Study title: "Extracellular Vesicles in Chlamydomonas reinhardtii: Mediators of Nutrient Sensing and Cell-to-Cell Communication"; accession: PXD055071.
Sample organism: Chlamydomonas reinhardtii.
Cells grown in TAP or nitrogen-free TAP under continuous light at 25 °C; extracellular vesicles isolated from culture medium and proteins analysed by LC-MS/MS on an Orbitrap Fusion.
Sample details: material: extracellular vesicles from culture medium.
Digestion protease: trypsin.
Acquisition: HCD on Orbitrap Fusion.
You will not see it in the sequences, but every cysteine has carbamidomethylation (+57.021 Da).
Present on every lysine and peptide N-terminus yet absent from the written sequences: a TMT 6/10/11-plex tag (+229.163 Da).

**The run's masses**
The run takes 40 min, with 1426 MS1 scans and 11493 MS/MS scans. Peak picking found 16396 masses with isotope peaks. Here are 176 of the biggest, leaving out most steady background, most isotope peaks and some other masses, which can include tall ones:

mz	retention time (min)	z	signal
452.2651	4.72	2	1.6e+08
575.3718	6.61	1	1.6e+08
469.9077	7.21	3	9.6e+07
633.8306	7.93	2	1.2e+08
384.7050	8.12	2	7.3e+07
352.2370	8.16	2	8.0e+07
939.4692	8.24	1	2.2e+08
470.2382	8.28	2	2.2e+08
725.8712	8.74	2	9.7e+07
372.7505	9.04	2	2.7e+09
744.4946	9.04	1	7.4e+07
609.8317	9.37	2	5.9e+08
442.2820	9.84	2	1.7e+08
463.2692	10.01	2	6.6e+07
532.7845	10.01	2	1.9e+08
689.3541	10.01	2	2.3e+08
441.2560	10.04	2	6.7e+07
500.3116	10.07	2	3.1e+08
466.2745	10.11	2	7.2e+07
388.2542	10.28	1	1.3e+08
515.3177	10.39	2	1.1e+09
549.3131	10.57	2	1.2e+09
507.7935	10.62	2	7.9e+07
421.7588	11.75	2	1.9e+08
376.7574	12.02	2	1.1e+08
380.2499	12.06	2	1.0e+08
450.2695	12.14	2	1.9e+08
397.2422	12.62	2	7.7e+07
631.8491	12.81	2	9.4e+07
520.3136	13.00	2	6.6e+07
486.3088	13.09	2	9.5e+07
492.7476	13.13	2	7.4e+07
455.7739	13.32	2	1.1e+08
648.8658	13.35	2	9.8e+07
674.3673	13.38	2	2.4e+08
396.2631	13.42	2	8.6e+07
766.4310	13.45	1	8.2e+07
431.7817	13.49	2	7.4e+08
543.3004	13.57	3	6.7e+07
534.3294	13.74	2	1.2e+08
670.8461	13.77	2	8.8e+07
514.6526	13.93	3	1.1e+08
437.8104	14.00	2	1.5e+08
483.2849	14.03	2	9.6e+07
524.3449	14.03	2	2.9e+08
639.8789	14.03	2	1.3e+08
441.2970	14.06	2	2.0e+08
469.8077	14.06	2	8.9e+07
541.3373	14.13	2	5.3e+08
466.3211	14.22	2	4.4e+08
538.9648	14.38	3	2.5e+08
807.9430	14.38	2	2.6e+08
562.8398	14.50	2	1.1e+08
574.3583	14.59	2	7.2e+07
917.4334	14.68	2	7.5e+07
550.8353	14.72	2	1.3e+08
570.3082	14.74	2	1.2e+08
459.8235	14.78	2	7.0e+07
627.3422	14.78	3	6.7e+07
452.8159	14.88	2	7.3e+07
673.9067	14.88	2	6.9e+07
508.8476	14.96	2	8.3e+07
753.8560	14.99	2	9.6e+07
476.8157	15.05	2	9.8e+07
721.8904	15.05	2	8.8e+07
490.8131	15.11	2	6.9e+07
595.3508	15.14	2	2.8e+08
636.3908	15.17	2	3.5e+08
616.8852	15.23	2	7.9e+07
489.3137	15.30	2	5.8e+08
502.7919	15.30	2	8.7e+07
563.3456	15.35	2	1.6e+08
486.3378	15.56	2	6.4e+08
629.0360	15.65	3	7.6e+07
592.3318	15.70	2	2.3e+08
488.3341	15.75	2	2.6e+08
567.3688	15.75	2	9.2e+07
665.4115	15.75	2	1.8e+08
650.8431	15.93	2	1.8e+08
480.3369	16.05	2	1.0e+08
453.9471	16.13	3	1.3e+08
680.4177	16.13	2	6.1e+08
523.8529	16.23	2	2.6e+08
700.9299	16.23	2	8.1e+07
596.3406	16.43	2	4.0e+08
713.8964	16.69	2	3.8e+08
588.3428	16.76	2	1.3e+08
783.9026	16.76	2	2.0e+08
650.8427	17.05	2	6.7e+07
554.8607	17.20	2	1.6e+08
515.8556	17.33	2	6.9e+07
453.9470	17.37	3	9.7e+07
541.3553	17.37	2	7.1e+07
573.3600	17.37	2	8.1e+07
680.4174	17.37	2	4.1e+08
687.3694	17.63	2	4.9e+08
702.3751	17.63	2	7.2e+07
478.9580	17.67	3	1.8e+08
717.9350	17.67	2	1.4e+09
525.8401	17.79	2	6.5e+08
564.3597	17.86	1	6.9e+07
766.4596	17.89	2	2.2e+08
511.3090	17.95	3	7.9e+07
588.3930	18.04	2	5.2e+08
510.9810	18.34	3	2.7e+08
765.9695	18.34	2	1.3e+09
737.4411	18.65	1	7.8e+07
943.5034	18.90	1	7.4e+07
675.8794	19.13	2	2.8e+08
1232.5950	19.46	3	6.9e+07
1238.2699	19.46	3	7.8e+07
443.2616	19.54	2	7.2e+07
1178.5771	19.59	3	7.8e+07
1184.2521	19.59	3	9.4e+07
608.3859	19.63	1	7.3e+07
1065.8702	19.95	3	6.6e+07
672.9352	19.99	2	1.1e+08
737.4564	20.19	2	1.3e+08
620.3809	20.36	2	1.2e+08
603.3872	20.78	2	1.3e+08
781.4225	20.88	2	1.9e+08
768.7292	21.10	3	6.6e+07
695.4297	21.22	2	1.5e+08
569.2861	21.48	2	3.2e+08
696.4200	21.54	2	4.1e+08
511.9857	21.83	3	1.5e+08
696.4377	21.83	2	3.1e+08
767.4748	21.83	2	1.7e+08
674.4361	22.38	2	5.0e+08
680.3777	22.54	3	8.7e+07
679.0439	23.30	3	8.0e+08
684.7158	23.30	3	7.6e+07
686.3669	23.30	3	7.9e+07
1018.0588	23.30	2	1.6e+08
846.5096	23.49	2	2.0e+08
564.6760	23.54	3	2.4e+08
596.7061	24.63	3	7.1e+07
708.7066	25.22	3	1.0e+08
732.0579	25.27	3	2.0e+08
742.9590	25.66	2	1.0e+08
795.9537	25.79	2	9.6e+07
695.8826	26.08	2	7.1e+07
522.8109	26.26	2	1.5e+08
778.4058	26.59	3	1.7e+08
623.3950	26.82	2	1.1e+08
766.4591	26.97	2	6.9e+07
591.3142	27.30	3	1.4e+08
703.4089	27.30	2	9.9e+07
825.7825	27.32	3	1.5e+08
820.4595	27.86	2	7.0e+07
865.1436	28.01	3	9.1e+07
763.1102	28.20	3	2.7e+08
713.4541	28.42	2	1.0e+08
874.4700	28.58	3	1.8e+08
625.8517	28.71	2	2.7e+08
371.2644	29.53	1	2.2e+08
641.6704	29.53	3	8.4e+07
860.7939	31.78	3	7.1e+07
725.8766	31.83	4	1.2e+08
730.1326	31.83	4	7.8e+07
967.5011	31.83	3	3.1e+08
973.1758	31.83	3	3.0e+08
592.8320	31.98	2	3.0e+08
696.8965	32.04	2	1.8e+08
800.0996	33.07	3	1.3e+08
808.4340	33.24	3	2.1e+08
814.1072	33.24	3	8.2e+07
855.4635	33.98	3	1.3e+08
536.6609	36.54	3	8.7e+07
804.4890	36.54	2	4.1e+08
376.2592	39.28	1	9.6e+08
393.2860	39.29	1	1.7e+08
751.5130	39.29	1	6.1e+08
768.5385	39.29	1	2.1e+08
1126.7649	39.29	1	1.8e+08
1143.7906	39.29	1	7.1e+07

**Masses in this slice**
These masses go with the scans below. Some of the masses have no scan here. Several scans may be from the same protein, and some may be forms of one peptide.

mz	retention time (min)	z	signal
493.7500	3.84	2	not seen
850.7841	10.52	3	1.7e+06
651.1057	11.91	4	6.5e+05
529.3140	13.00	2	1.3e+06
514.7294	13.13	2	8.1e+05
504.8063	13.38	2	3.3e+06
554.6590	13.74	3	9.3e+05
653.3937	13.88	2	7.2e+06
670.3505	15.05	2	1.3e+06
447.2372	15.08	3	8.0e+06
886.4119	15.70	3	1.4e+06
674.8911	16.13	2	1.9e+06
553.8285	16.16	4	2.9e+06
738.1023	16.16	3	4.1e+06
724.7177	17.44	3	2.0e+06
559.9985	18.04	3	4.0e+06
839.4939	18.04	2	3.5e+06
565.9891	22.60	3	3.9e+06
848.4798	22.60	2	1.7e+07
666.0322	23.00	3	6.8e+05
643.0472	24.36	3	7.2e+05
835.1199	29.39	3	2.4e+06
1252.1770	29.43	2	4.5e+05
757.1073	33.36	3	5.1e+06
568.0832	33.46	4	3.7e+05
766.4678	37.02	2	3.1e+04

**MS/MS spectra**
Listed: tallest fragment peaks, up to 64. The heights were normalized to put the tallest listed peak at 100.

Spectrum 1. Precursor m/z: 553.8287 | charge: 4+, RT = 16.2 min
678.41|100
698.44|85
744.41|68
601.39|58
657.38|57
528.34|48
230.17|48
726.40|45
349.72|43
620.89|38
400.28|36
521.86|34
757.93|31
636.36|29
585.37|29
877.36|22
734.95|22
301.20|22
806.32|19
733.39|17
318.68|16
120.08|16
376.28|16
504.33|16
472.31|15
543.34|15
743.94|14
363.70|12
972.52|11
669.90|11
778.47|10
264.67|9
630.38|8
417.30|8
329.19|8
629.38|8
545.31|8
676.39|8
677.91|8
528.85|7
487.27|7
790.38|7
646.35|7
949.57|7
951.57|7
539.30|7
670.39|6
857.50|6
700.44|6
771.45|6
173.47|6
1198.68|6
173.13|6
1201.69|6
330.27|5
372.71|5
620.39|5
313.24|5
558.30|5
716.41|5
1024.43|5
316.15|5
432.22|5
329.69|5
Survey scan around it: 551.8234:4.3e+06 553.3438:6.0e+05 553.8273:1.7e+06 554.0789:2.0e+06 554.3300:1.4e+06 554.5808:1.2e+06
Possible peptides:
  AVQESIDANKPPGAK (near certain)
Peaks accounted for: y_9^2 (678.41), y_5 (698.44), b_5 (744.41), y_4 (601.39), b_4 (657.38), b_3 (528.34), whole tag (230.17), b_5-H2O (726.40), y_5^2 (349.72), y_8^2 (620.89), b_2 (400.28), b_10^2 (757.93), y_7^2 (585.37), y_10^2 (734.95), y_4^2 (301.20), y_1 (376.28), y_3 (504.33), int NK (472.31), int ANK (543.34), b_7 (972.52), y_9-NH3^2 (669.90), y_11^2 (778.47), a_4 (629.38), b_6 (857.50), a_5 (716.41), int SID (316.15)

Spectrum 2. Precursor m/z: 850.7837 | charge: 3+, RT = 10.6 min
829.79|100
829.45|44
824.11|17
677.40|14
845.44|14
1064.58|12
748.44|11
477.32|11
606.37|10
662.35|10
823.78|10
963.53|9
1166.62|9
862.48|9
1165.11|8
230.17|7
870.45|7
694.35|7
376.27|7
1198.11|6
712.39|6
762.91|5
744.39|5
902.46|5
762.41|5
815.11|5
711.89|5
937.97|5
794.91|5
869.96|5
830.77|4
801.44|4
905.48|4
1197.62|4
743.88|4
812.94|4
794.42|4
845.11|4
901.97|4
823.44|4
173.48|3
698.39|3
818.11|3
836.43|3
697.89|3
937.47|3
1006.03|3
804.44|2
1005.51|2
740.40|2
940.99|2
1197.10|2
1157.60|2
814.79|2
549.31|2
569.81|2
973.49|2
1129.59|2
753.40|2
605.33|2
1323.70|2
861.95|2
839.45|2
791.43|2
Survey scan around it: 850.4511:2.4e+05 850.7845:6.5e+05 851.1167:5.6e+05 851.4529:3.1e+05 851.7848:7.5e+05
Possible peptides:
  SAM[Oxidation]RPQGTGAANVTTNAAETK (near certain)
Peaks accounted for: parent-CH4SO^3+i (829.79), parent-CH4SO^3 (829.45), y_4 (677.40), y_6-NH3 (845.44), y_8 (1064.58), y_5 (748.44), y_2 (477.32), y_3 (606.37), y_7 (963.53), y_6 (862.48), whole tag (230.17), b_12^2 (694.35), y_1 (376.27), b_13^2+i (744.39), b_17^2+i (937.97), b_14^2+i (794.91), b_13^2 (743.88), b_14^2 (794.42), parent-NH3^3 (845.11), b_16^2 (901.97), b_15-NH3^2 (836.43), b_17^2 (937.47), b_7 (973.49), b_12-CH4SO (1323.70)

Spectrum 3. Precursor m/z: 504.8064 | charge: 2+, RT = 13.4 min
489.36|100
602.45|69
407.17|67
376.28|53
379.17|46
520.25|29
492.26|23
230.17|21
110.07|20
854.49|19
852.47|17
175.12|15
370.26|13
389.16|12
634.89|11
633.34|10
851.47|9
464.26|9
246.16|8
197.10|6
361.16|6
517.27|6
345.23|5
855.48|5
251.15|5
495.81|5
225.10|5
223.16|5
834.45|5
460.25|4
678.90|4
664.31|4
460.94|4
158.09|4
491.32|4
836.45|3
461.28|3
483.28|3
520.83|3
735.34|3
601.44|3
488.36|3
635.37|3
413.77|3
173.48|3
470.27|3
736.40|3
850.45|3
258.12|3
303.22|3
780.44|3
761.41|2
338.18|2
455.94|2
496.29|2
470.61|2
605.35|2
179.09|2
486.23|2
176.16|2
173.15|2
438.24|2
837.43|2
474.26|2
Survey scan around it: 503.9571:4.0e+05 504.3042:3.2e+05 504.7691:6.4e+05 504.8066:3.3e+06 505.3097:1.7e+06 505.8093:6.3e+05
Possible peptides: no reliable match

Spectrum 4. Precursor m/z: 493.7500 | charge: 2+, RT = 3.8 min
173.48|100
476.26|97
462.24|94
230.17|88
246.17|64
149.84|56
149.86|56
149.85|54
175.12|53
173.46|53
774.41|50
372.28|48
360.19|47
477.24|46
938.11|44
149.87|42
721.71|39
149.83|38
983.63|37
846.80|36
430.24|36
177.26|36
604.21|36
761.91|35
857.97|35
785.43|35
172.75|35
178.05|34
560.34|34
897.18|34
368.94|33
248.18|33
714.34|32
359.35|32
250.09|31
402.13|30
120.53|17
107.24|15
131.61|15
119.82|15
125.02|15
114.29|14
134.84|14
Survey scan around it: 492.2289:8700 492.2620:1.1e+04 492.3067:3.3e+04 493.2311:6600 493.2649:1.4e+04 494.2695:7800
Possible peptides: unknown

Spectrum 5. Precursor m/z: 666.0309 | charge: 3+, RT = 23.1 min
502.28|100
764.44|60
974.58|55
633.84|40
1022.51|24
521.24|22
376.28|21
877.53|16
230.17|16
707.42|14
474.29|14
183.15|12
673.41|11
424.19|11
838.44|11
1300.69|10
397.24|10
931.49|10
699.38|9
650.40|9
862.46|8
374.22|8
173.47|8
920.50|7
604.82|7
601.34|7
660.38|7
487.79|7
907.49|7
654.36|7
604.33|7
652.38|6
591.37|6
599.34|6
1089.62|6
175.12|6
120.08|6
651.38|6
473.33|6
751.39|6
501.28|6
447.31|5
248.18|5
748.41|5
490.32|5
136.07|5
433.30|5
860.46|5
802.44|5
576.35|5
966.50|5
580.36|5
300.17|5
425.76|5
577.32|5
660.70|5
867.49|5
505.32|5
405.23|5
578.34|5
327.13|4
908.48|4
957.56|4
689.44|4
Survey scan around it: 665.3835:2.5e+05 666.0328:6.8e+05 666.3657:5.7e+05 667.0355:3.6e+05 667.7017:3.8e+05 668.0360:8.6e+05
Possible peptides:
  GSQPPPNDPLGGPRPPAL (near certain)
Peaks accounted for: b_3 (502.28), y_8 (764.44), y_10 (974.58), b_8 (1022.51), int PPPND (521.24), y_9 (877.53), whole tag (230.17), y_7 (707.42), a_3 (474.29), int PPND (424.19), y_13 (1300.69), y_4 (397.24), y_14^2 (699.38), y_6 (650.40), b_2 (374.22), y_10^2 (487.79), b_7 (907.49), b_4 (599.34), y_11 (1089.62), int PLGGPR (578.34), int PND (327.13), y_10-NH3 (957.56)

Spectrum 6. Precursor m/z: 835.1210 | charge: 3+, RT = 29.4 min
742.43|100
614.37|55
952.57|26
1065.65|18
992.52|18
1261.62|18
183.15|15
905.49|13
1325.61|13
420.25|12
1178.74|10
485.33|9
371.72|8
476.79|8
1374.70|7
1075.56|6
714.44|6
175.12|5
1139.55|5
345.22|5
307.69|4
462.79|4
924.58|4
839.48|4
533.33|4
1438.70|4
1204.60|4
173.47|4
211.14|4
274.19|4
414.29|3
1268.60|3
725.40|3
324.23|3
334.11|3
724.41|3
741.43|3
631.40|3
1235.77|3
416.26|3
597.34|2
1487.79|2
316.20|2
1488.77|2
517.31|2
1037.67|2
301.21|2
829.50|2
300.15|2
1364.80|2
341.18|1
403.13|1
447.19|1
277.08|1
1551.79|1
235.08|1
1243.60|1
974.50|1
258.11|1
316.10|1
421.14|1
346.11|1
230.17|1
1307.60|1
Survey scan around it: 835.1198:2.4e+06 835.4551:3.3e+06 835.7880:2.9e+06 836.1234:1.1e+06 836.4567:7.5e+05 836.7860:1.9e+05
Possible peptides:
  ALAEQPILLGEM[Oxidation]SYQPTAAVR (near certain)
Peaks accounted for: b_5 (742.43), b_4 (614.37), b_7 (952.57), b_8 (1065.65), y_9 (992.52), y_12-CH4SO (1261.62), int PI-CO (183.15), y_8 (905.49), y_12 (1325.61), b_9 (1178.74), b_3 (485.33), y_7^2 (371.72), y_13-CH4SO (1374.70), y_10-CH4SO (1075.56), a_5 (714.44), y_1 (175.12), y_10 (1139.55), y_3 (345.22), y_6^2 (307.69), a_7 (924.58), b_6 (839.48), y_13 (1438.70), y_11-CH4SO (1204.60), int PI (211.14), y_2 (274.19), b_2 (414.29), y_11 (1268.60), b_5-NH3 (725.40), int PIL (324.23), int GEM[Oxidation] (334.11), b_5-H2O (724.41), b_10 (1235.77), y_4 (416.26), y_6-NH3 (597.34), y_14-CH4SO (1487.79), y_5 (517.31), b_1 (301.21), int LGE (300.15), b_11 (1364.80), int PTAA (341.18), int LGEM[Oxidation] (447.19), int EM[Oxidation] (277.08), y_14 (1551.79), int M[Oxidation]S (235.08), y_9-H2O (974.50), int EQ (258.11), int GEM[Oxidation]-H2O (316.10), int GEM[Oxidation]S (421.14), whole tag (230.17), y_12-H2O (1307.60)

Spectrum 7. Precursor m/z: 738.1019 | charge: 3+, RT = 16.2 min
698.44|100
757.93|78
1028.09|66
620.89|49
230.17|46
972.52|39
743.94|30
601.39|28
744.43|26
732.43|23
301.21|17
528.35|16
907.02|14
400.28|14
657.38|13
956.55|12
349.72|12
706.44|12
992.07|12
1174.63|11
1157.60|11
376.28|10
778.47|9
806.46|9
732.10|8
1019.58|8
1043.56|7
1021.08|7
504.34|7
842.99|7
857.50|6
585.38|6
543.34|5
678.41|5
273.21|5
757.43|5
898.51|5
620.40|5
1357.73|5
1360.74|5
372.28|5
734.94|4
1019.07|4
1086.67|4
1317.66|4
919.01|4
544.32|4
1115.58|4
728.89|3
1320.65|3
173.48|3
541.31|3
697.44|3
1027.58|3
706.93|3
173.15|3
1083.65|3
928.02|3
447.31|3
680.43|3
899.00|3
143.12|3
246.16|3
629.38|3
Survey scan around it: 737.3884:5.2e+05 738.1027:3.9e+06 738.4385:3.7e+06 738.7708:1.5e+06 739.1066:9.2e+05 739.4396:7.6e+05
The same neutral mass as scan 1, at another charge and at about the same time. The peaks in common include that scan's y_4, y_5, y_5^2, y_7^2, y_8^2, y_9^2, y_10^2 and y_11^2.
Possible peptides:
  AVQESIDANKPPGAK (near certain)
Peaks accounted for: y_5 (698.44), b_10^2 (757.93), y_8^2 (620.89), whole tag (230.17), b_7 (972.52), y_4 (601.39), parent-NH3^3 (732.43), b_1 (301.21), y_13^2 (907.02), b_2 (400.28), b_4 (657.38), y_14^2 (956.55), y_5^2 (349.72), b_9 (1157.60), y_1 (376.28), y_11^2 (778.47), b_11^2 (806.46), parent-H2O^3 (732.10), b_8 (1043.56), y_3 (504.34), y_12^2 (842.99), b_6 (857.50), y_7^2 (585.38), int ANK (543.34), y_9^2 (678.41), a_1 (273.21), y_13-NH3^2 (898.51), a_2 (372.28), y_10^2 (734.94), b_14^2 (919.01), y_2 (447.31), a_4 (629.38)

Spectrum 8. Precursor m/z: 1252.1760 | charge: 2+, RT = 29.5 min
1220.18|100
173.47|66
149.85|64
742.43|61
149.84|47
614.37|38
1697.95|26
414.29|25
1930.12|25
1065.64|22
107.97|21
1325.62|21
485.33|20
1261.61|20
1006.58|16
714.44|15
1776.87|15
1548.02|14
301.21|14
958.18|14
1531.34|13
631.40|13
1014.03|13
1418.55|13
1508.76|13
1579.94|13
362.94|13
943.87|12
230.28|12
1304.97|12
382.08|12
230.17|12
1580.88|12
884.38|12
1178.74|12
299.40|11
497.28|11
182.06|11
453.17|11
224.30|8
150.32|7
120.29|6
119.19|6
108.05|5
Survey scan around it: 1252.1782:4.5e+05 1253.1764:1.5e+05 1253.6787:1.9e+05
The same neutral mass as scan 6, at another charge and at about the same time. The peaks in common include scan 6's b_1, b_2, b_3, b_4, b_5, b_8, b_9 and y_12.
Possible peptides:
  ALAEQPILLGEM[Oxidation]SYQPTAAVR (likely)
  ALAEQPILLGEMSYQP[Oxidation]TAAVR (long shot)
Peaks accounted for (best match): parent-CH4SO^2 (1220.18), b_5 (742.43), b_4 (614.37), b_2 (414.29), b_8 (1065.64), y_12 (1325.62), b_3 (485.33), y_12-CH4SO (1261.61), a_5 (714.44), b_1 (301.21), whole tag (230.17), b_13-H2O (1580.88), b_9 (1178.74)

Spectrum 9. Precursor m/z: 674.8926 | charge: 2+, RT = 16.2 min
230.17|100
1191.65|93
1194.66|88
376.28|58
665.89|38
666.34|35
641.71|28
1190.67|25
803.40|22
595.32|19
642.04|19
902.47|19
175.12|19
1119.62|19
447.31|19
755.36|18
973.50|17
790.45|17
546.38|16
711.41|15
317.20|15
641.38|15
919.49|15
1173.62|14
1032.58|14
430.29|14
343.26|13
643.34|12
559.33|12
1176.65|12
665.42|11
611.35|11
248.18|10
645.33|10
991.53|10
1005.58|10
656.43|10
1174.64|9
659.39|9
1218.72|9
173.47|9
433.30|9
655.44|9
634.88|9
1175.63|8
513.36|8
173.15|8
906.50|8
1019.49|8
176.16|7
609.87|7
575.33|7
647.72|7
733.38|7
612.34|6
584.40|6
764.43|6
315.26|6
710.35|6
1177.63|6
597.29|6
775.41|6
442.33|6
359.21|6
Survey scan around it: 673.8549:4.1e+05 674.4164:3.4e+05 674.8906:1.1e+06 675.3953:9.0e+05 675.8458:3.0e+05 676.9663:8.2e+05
Possible peptides:
  SLEDEVAK (likely)
Peaks accounted for: whole tag (230.17), y_1 (376.28), parent-H2O^2 (665.89), b_5 (803.40), b_6 (902.47), y_2 (447.31), b_7 (973.50), y_5 (790.45), y_3 (546.38), b_1 (317.20), y_6 (919.49), y_7 (1032.58), b_2 (430.29), b_3 (559.33), a_5 (775.41)

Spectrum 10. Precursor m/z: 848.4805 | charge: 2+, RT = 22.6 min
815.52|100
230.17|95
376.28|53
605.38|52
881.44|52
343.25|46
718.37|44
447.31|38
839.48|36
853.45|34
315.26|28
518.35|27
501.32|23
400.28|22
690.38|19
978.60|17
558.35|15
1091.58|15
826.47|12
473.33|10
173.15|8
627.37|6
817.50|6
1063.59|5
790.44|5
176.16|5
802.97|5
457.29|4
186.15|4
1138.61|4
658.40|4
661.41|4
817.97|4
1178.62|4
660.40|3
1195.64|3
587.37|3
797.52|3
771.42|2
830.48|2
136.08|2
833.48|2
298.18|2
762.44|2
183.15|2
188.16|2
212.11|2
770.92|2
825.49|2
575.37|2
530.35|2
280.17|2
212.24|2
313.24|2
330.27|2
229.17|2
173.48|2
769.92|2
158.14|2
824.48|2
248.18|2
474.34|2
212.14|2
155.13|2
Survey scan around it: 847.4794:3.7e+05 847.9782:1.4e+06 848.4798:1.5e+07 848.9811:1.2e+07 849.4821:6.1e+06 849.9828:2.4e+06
Possible peptides:
  LGTGCYPISAAK (near certain)
Peaks accounted for: y_6 (815.52), whole tag (230.17), y_1 (376.28), y_4 (605.38), b_6 (881.44), b_1 (343.25), b_5 (718.37), y_2 (447.31), parent-H2O^2 (839.48), a_6 (853.45), a_1 (315.26), y_3 (518.35), b_3 (501.32), b_2 (400.28), a_5 (690.38), b_4 (558.35), b_8 (1091.58), a_3 (473.33), a_8 (1063.59), y_8 (1138.61), b_9 (1178.62), y_9 (1195.64), y_4-H2O (587.37), y_6-H2O (797.52), imm(Y) (136.08), int PIS (298.18), a_4 (530.35), int PIS-H2O (280.17)

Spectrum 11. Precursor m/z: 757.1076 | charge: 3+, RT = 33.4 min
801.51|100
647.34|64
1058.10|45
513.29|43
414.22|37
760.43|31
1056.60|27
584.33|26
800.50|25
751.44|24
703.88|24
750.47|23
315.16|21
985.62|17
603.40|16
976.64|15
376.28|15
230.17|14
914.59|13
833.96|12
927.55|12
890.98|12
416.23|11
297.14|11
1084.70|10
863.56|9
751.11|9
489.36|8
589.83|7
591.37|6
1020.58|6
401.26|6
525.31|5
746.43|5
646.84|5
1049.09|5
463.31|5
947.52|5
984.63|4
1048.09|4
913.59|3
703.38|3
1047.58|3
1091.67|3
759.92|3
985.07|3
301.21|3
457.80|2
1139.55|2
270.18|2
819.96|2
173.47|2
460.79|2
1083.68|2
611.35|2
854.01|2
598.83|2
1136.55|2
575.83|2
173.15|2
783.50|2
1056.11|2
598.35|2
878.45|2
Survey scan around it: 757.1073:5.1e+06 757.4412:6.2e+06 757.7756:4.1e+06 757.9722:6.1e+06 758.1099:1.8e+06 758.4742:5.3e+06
Possible peptides:
  ADFKEEDLLFNLK (near certain)
Peaks accounted for: b_7^2 (647.34), b_9^2 (760.43), parent-NH3^3 (751.44), b_8^2 (703.88), y_4 (750.47), y_3 (603.40), y_6 (976.64), y_1 (376.28), whole tag (230.17), b_10^2 (833.96), y_11^2 (927.55), b_11^2 (890.98), b_2 (416.23), y_5 (863.56), parent-H2O^3 (751.11), y_2 (489.36), b_6^2 (589.83), b_5^2 (525.31), b_12^2 (947.52), y_7 (1091.67), y_12^2 (985.07), b_1 (301.21), b_4^2 (460.79), y_10^2 (854.01)

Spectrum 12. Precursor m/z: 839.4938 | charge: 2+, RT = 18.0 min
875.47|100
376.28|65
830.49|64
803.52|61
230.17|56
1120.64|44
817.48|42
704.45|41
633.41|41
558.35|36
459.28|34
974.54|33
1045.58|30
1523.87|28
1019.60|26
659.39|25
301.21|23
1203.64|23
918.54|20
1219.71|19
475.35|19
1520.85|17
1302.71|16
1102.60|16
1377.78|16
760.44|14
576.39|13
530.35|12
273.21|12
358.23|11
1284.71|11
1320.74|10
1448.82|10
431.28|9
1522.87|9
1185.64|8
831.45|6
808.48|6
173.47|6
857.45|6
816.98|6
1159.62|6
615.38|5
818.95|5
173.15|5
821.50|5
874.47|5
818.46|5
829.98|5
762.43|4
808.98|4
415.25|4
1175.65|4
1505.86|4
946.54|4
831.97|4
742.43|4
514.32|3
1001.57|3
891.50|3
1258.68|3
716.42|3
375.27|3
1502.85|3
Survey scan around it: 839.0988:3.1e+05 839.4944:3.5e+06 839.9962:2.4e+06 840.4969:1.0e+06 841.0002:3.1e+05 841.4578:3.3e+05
Possible peptides:
  AGTVTTDVAGTVK (near certain)
Peaks accounted for: b_7 (875.47), y_1 (376.28), parent-H2O^2 (830.49), y_6 (803.52), whole tag (230.17), y_9 (1120.64), y_5 (704.45), y_4 (633.41), b_4 (558.35), b_3 (459.28), b_8 (974.54), b_9 (1045.58), y_8 (1019.60), b_5 (659.39), b_1 (301.21), b_11 (1203.64), y_7 (918.54), y_10 (1219.71), y_2 (475.35), b_12 (1302.71), b_10 (1102.60), y_12 (1377.78), b_6 (760.44), y_3 (576.39), a_4 (530.35), a_1 (273.21), b_2 (358.23), b_12-H2O (1284.71), a_3 (431.28), b_11-H2O (1185.64), a_11 (1175.65), a_8 (946.54), b_6-H2O (742.43)

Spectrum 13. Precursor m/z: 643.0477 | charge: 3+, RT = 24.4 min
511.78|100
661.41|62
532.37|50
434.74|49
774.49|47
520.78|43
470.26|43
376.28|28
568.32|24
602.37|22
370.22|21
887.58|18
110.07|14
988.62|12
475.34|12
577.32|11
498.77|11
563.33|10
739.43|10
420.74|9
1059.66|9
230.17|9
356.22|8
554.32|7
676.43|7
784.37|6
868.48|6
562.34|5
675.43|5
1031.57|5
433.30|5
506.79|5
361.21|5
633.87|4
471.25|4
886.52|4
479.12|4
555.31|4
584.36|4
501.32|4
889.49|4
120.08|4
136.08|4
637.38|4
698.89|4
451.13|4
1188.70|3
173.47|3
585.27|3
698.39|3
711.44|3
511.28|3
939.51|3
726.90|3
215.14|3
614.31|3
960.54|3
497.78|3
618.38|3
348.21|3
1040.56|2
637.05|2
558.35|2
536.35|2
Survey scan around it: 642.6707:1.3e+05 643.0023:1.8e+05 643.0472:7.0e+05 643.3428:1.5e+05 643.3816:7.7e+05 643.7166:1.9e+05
Possible peptides:
  GLTTHEATLLEGVK (near certain)
Peaks accounted for: b_8-H2O^2 (511.78), y_4 (661.41), y_3 (532.37), b_6^2 (434.74), y_5 (774.49), b_8^2 (520.78), b_7^2 (470.26), y_1 (376.28), b_9-H2O^2 (568.32), b_4 (602.37), b_5^2 (370.22), y_6 (887.58), imm(H) (110.07), y_7 (988.62), y_2 (475.34), b_9^2 (577.32), b_5 (739.43), y_8 (1059.66), whole tag (230.17), b_6 (868.48), b_5-H2O^2 (361.21), b_10^2 (633.87), b_4-H2O (584.36), b_3 (501.32), parent-NH3^3 (637.38), y_9 (1188.70), b_11^2 (698.39), a_5 (711.44), b_7 (939.51), b_12^2 (726.90), int LT (215.14), b_8 (1040.56), parent-H2O^3 (637.05)

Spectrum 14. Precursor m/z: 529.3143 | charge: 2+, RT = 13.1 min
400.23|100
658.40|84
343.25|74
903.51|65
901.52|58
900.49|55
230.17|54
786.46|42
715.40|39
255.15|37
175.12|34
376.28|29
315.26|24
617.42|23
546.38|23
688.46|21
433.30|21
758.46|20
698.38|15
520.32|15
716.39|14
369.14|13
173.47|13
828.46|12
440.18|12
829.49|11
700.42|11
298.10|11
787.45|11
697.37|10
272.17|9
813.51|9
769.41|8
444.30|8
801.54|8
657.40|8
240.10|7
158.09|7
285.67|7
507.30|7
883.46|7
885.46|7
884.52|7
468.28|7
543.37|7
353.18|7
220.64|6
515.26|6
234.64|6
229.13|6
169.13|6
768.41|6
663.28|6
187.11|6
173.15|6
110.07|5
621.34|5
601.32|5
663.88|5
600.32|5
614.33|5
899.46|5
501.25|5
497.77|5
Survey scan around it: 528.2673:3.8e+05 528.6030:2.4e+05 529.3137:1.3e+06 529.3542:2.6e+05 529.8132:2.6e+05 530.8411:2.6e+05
Possible peptides:
  ITVDGAPR (likely)
Peaks accounted for: y_4 (400.23), b_4 (658.40), b_1 (343.25), whole tag (230.17), b_6 (786.46), y_2-NH3 (255.15), y_1 (175.12), a_1 (315.26), a_6 (758.46), y_7-H2O (697.37), y_2 (272.17), b_2 (444.30), y_1-NH3 (158.09), b_3 (543.37), y_5 (515.26), y_6 (614.33)

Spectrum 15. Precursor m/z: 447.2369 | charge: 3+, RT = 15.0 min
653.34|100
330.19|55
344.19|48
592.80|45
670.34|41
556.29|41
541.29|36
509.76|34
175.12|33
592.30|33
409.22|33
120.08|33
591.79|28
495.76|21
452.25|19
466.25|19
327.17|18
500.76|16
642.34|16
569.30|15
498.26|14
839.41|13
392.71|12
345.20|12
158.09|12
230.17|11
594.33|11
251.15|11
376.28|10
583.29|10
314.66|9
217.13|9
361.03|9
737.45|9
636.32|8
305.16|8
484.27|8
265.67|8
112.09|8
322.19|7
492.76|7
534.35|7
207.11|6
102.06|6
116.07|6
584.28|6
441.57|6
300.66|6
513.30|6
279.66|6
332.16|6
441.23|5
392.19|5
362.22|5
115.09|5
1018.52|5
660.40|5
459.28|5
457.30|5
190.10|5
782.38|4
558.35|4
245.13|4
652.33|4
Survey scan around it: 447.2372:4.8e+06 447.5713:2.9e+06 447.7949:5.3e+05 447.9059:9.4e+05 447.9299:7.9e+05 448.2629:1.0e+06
Possible peptides:
  DRGEPFSFR (near certain)
Peaks accounted for: y_5 (653.34), b_4^2 (344.19), b_4-NH3 (670.34), y_4 (556.29), b_3-NH3 (541.29), b_7^2 (509.76), y_1 (175.12), y_3 (409.22), imm(F) (120.08), b_6^2 (466.25), y_5^2 (327.17), b_7-H2O^2 (500.76), y_8^2 (498.26), y_7 (839.41), b_5^2 (392.71), b_1 (345.20), y_1-NH3 (158.09), whole tag (230.17), b_2^2 (251.15), b_8^2 (583.29), int PF-CO (217.13), y_5-NH3 (636.32), y_2-NH3 (305.16), b_2-NH3 (484.27), imm(R-NH3) (112.09), y_2 (322.19), imm(E) (102.06), parent-H2O^3+i (441.57), b_3^2 (279.66), int PFS (332.16), parent-H2O^3 (441.23), y_3-NH3 (392.19), b_7 (1018.52), y_6 (782.38), int PF (245.13)

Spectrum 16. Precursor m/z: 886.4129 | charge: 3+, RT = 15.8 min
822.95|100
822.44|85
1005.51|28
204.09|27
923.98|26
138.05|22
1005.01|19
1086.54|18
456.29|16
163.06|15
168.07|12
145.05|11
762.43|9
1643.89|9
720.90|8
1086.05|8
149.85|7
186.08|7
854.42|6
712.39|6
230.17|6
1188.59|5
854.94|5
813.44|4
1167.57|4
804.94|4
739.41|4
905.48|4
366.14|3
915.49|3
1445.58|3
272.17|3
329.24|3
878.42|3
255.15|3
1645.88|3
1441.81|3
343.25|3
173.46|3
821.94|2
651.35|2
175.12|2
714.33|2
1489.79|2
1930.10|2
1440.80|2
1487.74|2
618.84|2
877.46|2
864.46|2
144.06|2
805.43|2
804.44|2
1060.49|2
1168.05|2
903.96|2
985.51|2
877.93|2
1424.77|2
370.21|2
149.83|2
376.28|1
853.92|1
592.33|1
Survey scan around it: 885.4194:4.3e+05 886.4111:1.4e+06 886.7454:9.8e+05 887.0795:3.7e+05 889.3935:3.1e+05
Possible peptides:
  LN[Glycan:HexNAc2Hex5]SSAPADALPR (very likely)
Peaks accounted for: Y1^2+i (822.95), Y1^2 (822.44), Y3^2+i (1005.51), oxonium HexNAc (204.09), Y2^2 (923.98), oxonium HexNAc fragment (138.05), Y3^2 (1005.01), Y4^2+i (1086.54), y_4 (456.29), oxonium HexNAc-2H2O (168.07), Y1 (1643.89), Y0^2 (720.90), Y4^2 (1086.05), oxonium HexNAc-H2O (186.08), whole tag (230.17), y_7 (739.41), oxonium HexHexNAc (366.14), y_2 (272.17), y_2-NH3 (255.15), Y0+i (1441.81), b_1 (343.25), y_1 (175.12), Y0 (1440.80), oxonium HexNAc fragment (144.06), b_8 (985.51), y_7^2 (370.21)

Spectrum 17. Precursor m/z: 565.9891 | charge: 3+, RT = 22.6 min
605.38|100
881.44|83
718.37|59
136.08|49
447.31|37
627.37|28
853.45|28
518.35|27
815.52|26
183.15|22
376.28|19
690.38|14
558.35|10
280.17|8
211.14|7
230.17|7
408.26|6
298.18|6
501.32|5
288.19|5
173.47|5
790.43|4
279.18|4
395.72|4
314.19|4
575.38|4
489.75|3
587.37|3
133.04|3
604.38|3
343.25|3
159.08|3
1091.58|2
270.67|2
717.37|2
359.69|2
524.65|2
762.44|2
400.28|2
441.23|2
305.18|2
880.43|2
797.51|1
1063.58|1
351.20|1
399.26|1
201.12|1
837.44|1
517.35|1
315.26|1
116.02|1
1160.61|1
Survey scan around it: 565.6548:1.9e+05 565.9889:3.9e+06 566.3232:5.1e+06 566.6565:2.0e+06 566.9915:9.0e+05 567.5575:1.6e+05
The same neutral mass as scan 10, in a different charge state and at about the same time. Recurring here: scan 10's b_4, b_6, b_8, y_1, y_2, y_3, y_4 and y_6.
Possible peptides:
  LGTGCYPISAAK (near certain)
Peaks accounted for: y_4 (605.38), b_6 (881.44), imm(Y) (136.08), y_2 (447.31), a_6 (853.45), y_3 (518.35), y_6 (815.52), int PI-CO (183.15), y_1 (376.28), b_4 (558.35), int PIS-H2O (280.17), int PI (211.14), whole tag (230.17), y_6^2 (408.26), int PIS (298.18), b_3 (501.32), y_4-H2O (587.37), imm(C(cam)) (133.04), b_1 (343.25), int GT (159.08), b_8 (1091.58), b_2 (400.28), y_6-H2O (797.51), a_8 (1063.58), y_6-H2O^2 (399.26), int IS (201.12), a_1 (315.26), b_9-H2O (1160.61)

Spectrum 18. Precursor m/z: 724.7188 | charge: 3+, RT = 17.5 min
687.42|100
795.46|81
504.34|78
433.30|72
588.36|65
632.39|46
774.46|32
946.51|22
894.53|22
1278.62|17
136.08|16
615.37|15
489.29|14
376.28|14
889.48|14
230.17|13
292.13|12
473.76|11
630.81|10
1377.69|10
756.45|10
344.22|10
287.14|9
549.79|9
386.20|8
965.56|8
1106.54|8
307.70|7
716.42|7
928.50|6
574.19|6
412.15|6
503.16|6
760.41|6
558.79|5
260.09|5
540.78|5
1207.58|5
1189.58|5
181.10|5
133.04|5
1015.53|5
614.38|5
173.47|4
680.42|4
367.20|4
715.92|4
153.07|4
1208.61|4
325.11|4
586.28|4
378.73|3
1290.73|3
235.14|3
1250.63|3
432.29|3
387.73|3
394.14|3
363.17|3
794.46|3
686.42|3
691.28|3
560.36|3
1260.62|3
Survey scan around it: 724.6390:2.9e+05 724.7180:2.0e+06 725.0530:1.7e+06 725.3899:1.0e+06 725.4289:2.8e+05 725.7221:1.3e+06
Possible peptides:
  STAVVSN[Deamidated]GCTAVYQAGK (near certain)
Peaks accounted for: b_5 (687.42), y_5 (795.46), y_3 (504.34), y_2 (433.30), b_4 (588.36), y_4 (632.39), b_6 (774.46), b_8 (946.51), y_6 (894.53), b_11 (1278.62), imm(Y) (136.08), y_4-NH3 (615.37), b_3 (489.29), y_1 (376.28), b_7 (889.48), whole tag (230.17), int YQ (292.13), b_12 (1377.69), b_6-H2O (756.45), y_7 (965.56), b_9 (1106.54), b_8-H2O (928.50), int SN[Deamidated]G (260.09), b_10 (1207.58), b_10-H2O (1189.58), imm(C(cam)) (133.04), y_4-H2O (614.38), a_11 (1250.63), int YQA (363.17), a_4 (560.36), b_11-H2O (1260.62)

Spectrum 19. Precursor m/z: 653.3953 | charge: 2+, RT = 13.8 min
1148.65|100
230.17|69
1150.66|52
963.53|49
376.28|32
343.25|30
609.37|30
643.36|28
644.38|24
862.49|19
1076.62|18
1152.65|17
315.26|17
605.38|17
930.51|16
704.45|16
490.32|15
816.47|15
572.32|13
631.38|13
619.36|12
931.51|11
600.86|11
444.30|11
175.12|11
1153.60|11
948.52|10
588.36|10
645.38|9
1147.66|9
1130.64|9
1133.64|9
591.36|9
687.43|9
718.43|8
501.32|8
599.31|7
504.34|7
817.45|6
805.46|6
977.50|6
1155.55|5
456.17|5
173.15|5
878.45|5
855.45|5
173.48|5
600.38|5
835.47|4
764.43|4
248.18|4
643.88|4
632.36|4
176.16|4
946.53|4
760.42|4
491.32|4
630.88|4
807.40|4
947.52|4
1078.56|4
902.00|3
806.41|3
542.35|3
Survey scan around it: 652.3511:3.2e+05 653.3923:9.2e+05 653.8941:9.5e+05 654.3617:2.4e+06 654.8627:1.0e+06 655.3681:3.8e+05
Possible peptides:
  LTGSVENK (near certain)
Peaks accounted for: whole tag (230.17), y_7 (963.53), y_1 (376.28), b_1 (343.25), parent-H2O^2 (644.38), y_6 (862.49), a_1 (315.26), b_7 (930.51), y_2 (490.32), b_6 (816.47), y_3 (619.36), b_2 (444.30), b_4 (588.36), b_5 (687.43), y_4 (718.43), b_3 (501.32), y_5 (805.46)

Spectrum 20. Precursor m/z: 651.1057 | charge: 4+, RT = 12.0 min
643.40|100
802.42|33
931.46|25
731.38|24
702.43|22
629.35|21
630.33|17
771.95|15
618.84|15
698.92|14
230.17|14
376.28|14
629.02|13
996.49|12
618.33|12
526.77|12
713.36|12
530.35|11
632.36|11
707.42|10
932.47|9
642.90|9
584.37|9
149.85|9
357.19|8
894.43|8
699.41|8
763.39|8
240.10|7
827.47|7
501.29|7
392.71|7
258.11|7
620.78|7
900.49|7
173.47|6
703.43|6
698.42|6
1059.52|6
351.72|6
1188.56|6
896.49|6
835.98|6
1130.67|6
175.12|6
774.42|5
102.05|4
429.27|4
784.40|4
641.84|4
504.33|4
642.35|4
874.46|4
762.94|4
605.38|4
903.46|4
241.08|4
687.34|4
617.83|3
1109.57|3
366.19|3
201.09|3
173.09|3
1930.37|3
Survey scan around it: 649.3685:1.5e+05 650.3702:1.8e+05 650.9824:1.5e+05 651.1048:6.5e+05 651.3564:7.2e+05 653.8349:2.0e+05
Possible peptides:
  AAEETAEQEQPEKPTQK (near certain)
Peaks accounted for: y_7^2 (643.40), b_6 (802.42), b_7 (931.46), b_5 (731.38), y_4 (702.43), b_4 (630.33), y_9^2 (771.95), y_8-NH3^2 (698.92), whole tag (230.17), y_1 (376.28), b_5-H2O (713.36), y_5^2 (530.35), y_8^2 (707.42), int EQ-H2O (240.10), y_10-NH3^2 (827.47), b_3 (501.29), int EQ (258.11), y_8-H2O^2 (698.42), b_8 (1059.52), y_4^2 (351.72), b_9 (1188.56), y_10^2 (835.98), a_6 (774.42), imm(E) (102.05), y_7^3 (429.27), b_6-H2O (784.40), y_2 (504.33), y_9-H2O^2 (762.94), y_3 (605.38), a_7 (903.46), int AE (201.09), int TA (173.09)

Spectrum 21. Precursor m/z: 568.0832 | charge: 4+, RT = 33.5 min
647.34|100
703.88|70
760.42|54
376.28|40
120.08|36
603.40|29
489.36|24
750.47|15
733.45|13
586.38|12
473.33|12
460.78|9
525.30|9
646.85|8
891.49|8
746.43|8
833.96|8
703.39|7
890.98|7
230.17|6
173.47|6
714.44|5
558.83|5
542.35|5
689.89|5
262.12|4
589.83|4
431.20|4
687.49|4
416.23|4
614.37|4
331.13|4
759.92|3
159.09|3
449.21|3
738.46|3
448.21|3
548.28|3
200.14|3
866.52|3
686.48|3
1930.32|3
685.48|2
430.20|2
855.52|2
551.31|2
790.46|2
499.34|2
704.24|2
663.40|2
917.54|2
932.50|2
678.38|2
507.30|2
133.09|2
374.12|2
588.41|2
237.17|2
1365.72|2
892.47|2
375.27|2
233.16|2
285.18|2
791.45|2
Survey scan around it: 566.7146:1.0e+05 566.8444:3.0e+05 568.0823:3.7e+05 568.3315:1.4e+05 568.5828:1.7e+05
The same neutral mass as scan 11, at another charge and at about the same time. Recurring here: scan 11's b_8^2, b_9^2, b_10^2, b_11^2, y_1, y_2, y_3 and y_4.
Possible peptides:
  ADFKEEDLLFNLK (near certain)
Peaks accounted for: b_7^2 (647.34), b_8^2 (703.88), b_9^2 (760.42), y_1 (376.28), imm(F) (120.08), y_3 (603.40), y_2 (489.36), y_4 (750.47), y_4-NH3 (733.45), y_3-NH3 (586.38), b_4^2 (460.78), b_5^2 (525.30), b_10^2 (833.96), b_11^2 (890.98), whole tag (230.17), int FN (262.12), b_6^2 (589.83), b_2 (416.23), int EED (374.12)

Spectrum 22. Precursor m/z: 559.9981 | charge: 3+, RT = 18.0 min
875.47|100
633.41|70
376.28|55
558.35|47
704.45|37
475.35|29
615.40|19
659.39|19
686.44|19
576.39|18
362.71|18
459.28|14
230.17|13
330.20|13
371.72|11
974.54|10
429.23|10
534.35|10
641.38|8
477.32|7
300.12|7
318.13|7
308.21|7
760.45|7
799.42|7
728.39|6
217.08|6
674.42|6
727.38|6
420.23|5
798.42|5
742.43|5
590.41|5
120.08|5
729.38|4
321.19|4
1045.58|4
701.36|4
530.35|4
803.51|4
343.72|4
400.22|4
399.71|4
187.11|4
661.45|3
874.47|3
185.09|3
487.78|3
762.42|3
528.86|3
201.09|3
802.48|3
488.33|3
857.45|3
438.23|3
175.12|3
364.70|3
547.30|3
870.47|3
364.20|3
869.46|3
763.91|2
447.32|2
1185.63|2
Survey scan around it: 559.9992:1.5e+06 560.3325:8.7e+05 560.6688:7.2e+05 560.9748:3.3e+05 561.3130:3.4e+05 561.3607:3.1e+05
The same neutral mass as scan 12, at another charge and at about the same time. Shared peaks include that scan's b_7, b_8, b_9, y_1, y_2, y_3, y_4 and y_5.
Possible peptides:
  AGTVTTDVAGTVK (near certain)
Peaks accounted for: b_7 (875.47), y_4 (633.41), y_1 (376.28), b_4 (558.35), y_5 (704.45), y_2 (475.35), y_4-H2O (615.40), b_5 (659.39), y_5-H2O (686.44), y_3 (576.39), b_3 (459.28), whole tag (230.17), b_8 (974.54), b_5-H2O (641.38), int TTD-H2O (300.12), int TTD (318.13), y_4-H2O^2 (308.21), b_6 (760.45), int TD (217.08), b_6-H2O (742.43), b_9 (1045.58), a_4 (530.35), y_5-H2O^2 (343.72), b_7-H2O (857.45), b_11-H2O (1185.63)

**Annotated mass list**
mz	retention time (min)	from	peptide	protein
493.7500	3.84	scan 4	unknown	-
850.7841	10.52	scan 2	SAM[Oxidation]RPQGTGAANVTTNAAETK	ABC transporter domain-containing protein (A0A2K3DT81)
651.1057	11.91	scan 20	AAEETAEQEQPEKPTQK	Heterokaryon incompatibility domain-containing protein (A0A2K3DGA6)
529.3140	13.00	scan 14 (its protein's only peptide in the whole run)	ITVDGAPR (uncertain)	ABC transporter domain-containing protein (A0A2K3DU87), if the peptide is right (rests on one peptide)
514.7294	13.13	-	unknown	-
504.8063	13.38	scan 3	unknown	-
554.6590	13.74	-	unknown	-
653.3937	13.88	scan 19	LTGSVENK	ABC transporter domain-containing protein (A0A2K3DT81)
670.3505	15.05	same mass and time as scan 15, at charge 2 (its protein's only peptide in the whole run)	DRGEPFSFR	peptidylprolyl isomerase (A8HUK0) (rests on one peptide)
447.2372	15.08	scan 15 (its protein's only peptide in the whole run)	DRGEPFSFR	peptidylprolyl isomerase (A8HUK0) (rests on one peptide)
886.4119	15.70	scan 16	LN[Glycan:HexNAc2Hex5]SSAPADALPR	ABC transporter domain-containing protein (A0A2K3DT81)
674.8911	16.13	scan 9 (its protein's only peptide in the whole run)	SLEDEVAK (uncertain)	Uncharacterized protein (A0A2K3D8U2), if the peptide is right (rests on one peptide)
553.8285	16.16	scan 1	AVQESIDANKPPGAK	Ribosomal protein (A8I8Z4)
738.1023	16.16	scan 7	AVQESIDANKPPGAK	Ribosomal protein (A8I8Z4)
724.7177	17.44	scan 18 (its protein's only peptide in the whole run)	STAVVSN[Deamidated]GCTAVYQAGK	Pherophorin domain-containing protein (A0A2K3DDN3) (rests on one peptide)
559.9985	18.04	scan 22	AGTVTTDVAGTVK	Ribosomal protein (A8I8Z4)
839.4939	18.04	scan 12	AGTVTTDVAGTVK	Ribosomal protein (A8I8Z4)
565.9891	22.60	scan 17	LGTGCYPISAAK	Uncharacterized protein (A8I8R3)
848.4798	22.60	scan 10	LGTGCYPISAAK	Uncharacterized protein (A8I8R3)
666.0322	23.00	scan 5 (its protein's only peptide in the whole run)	GSQPPPNDPLGGPRPPAL	Peptidase S8/S53 domain-containing protein (A0A2K3DVD5) (rests on one peptide)
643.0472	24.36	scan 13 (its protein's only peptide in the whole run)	GLTTHEATLLEGVK	Uncharacterized protein (A0A2K3DP61) (rests on one peptide)
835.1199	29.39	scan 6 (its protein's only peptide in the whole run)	ALAEQPILLGEM[Oxidation]SYQPTAAVR	FAP9 (rests on one peptide)
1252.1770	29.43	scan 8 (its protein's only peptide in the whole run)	ALAEQPILLGEM[Oxidation]SYQPTAAVR (site uncertain)	FAP9 (rests on one peptide)
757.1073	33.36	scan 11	ADFKEEDLLFNLK	Ribosomal protein (A8I8Z4)
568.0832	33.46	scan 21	ADFKEEDLLFNLK	Ribosomal protein (A8I8Z4)
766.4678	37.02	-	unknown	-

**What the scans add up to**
- Scans 1, 7, 11, 12, 21 and 22: 3 peptides of Ribosomal protein (CHLRE_02g088900v5, A8I8Z4). These scans cover residues 202-214 and 238-265 of its 297 residues.
- Scans 2, 16 and 19: 3 peptides of ABC transporter domain-containing protein (CHLRE_05g241350v5, A0A2K3DT81). These scans cover residues 266-277, 716-723 and 896-916 of its 1571 residues.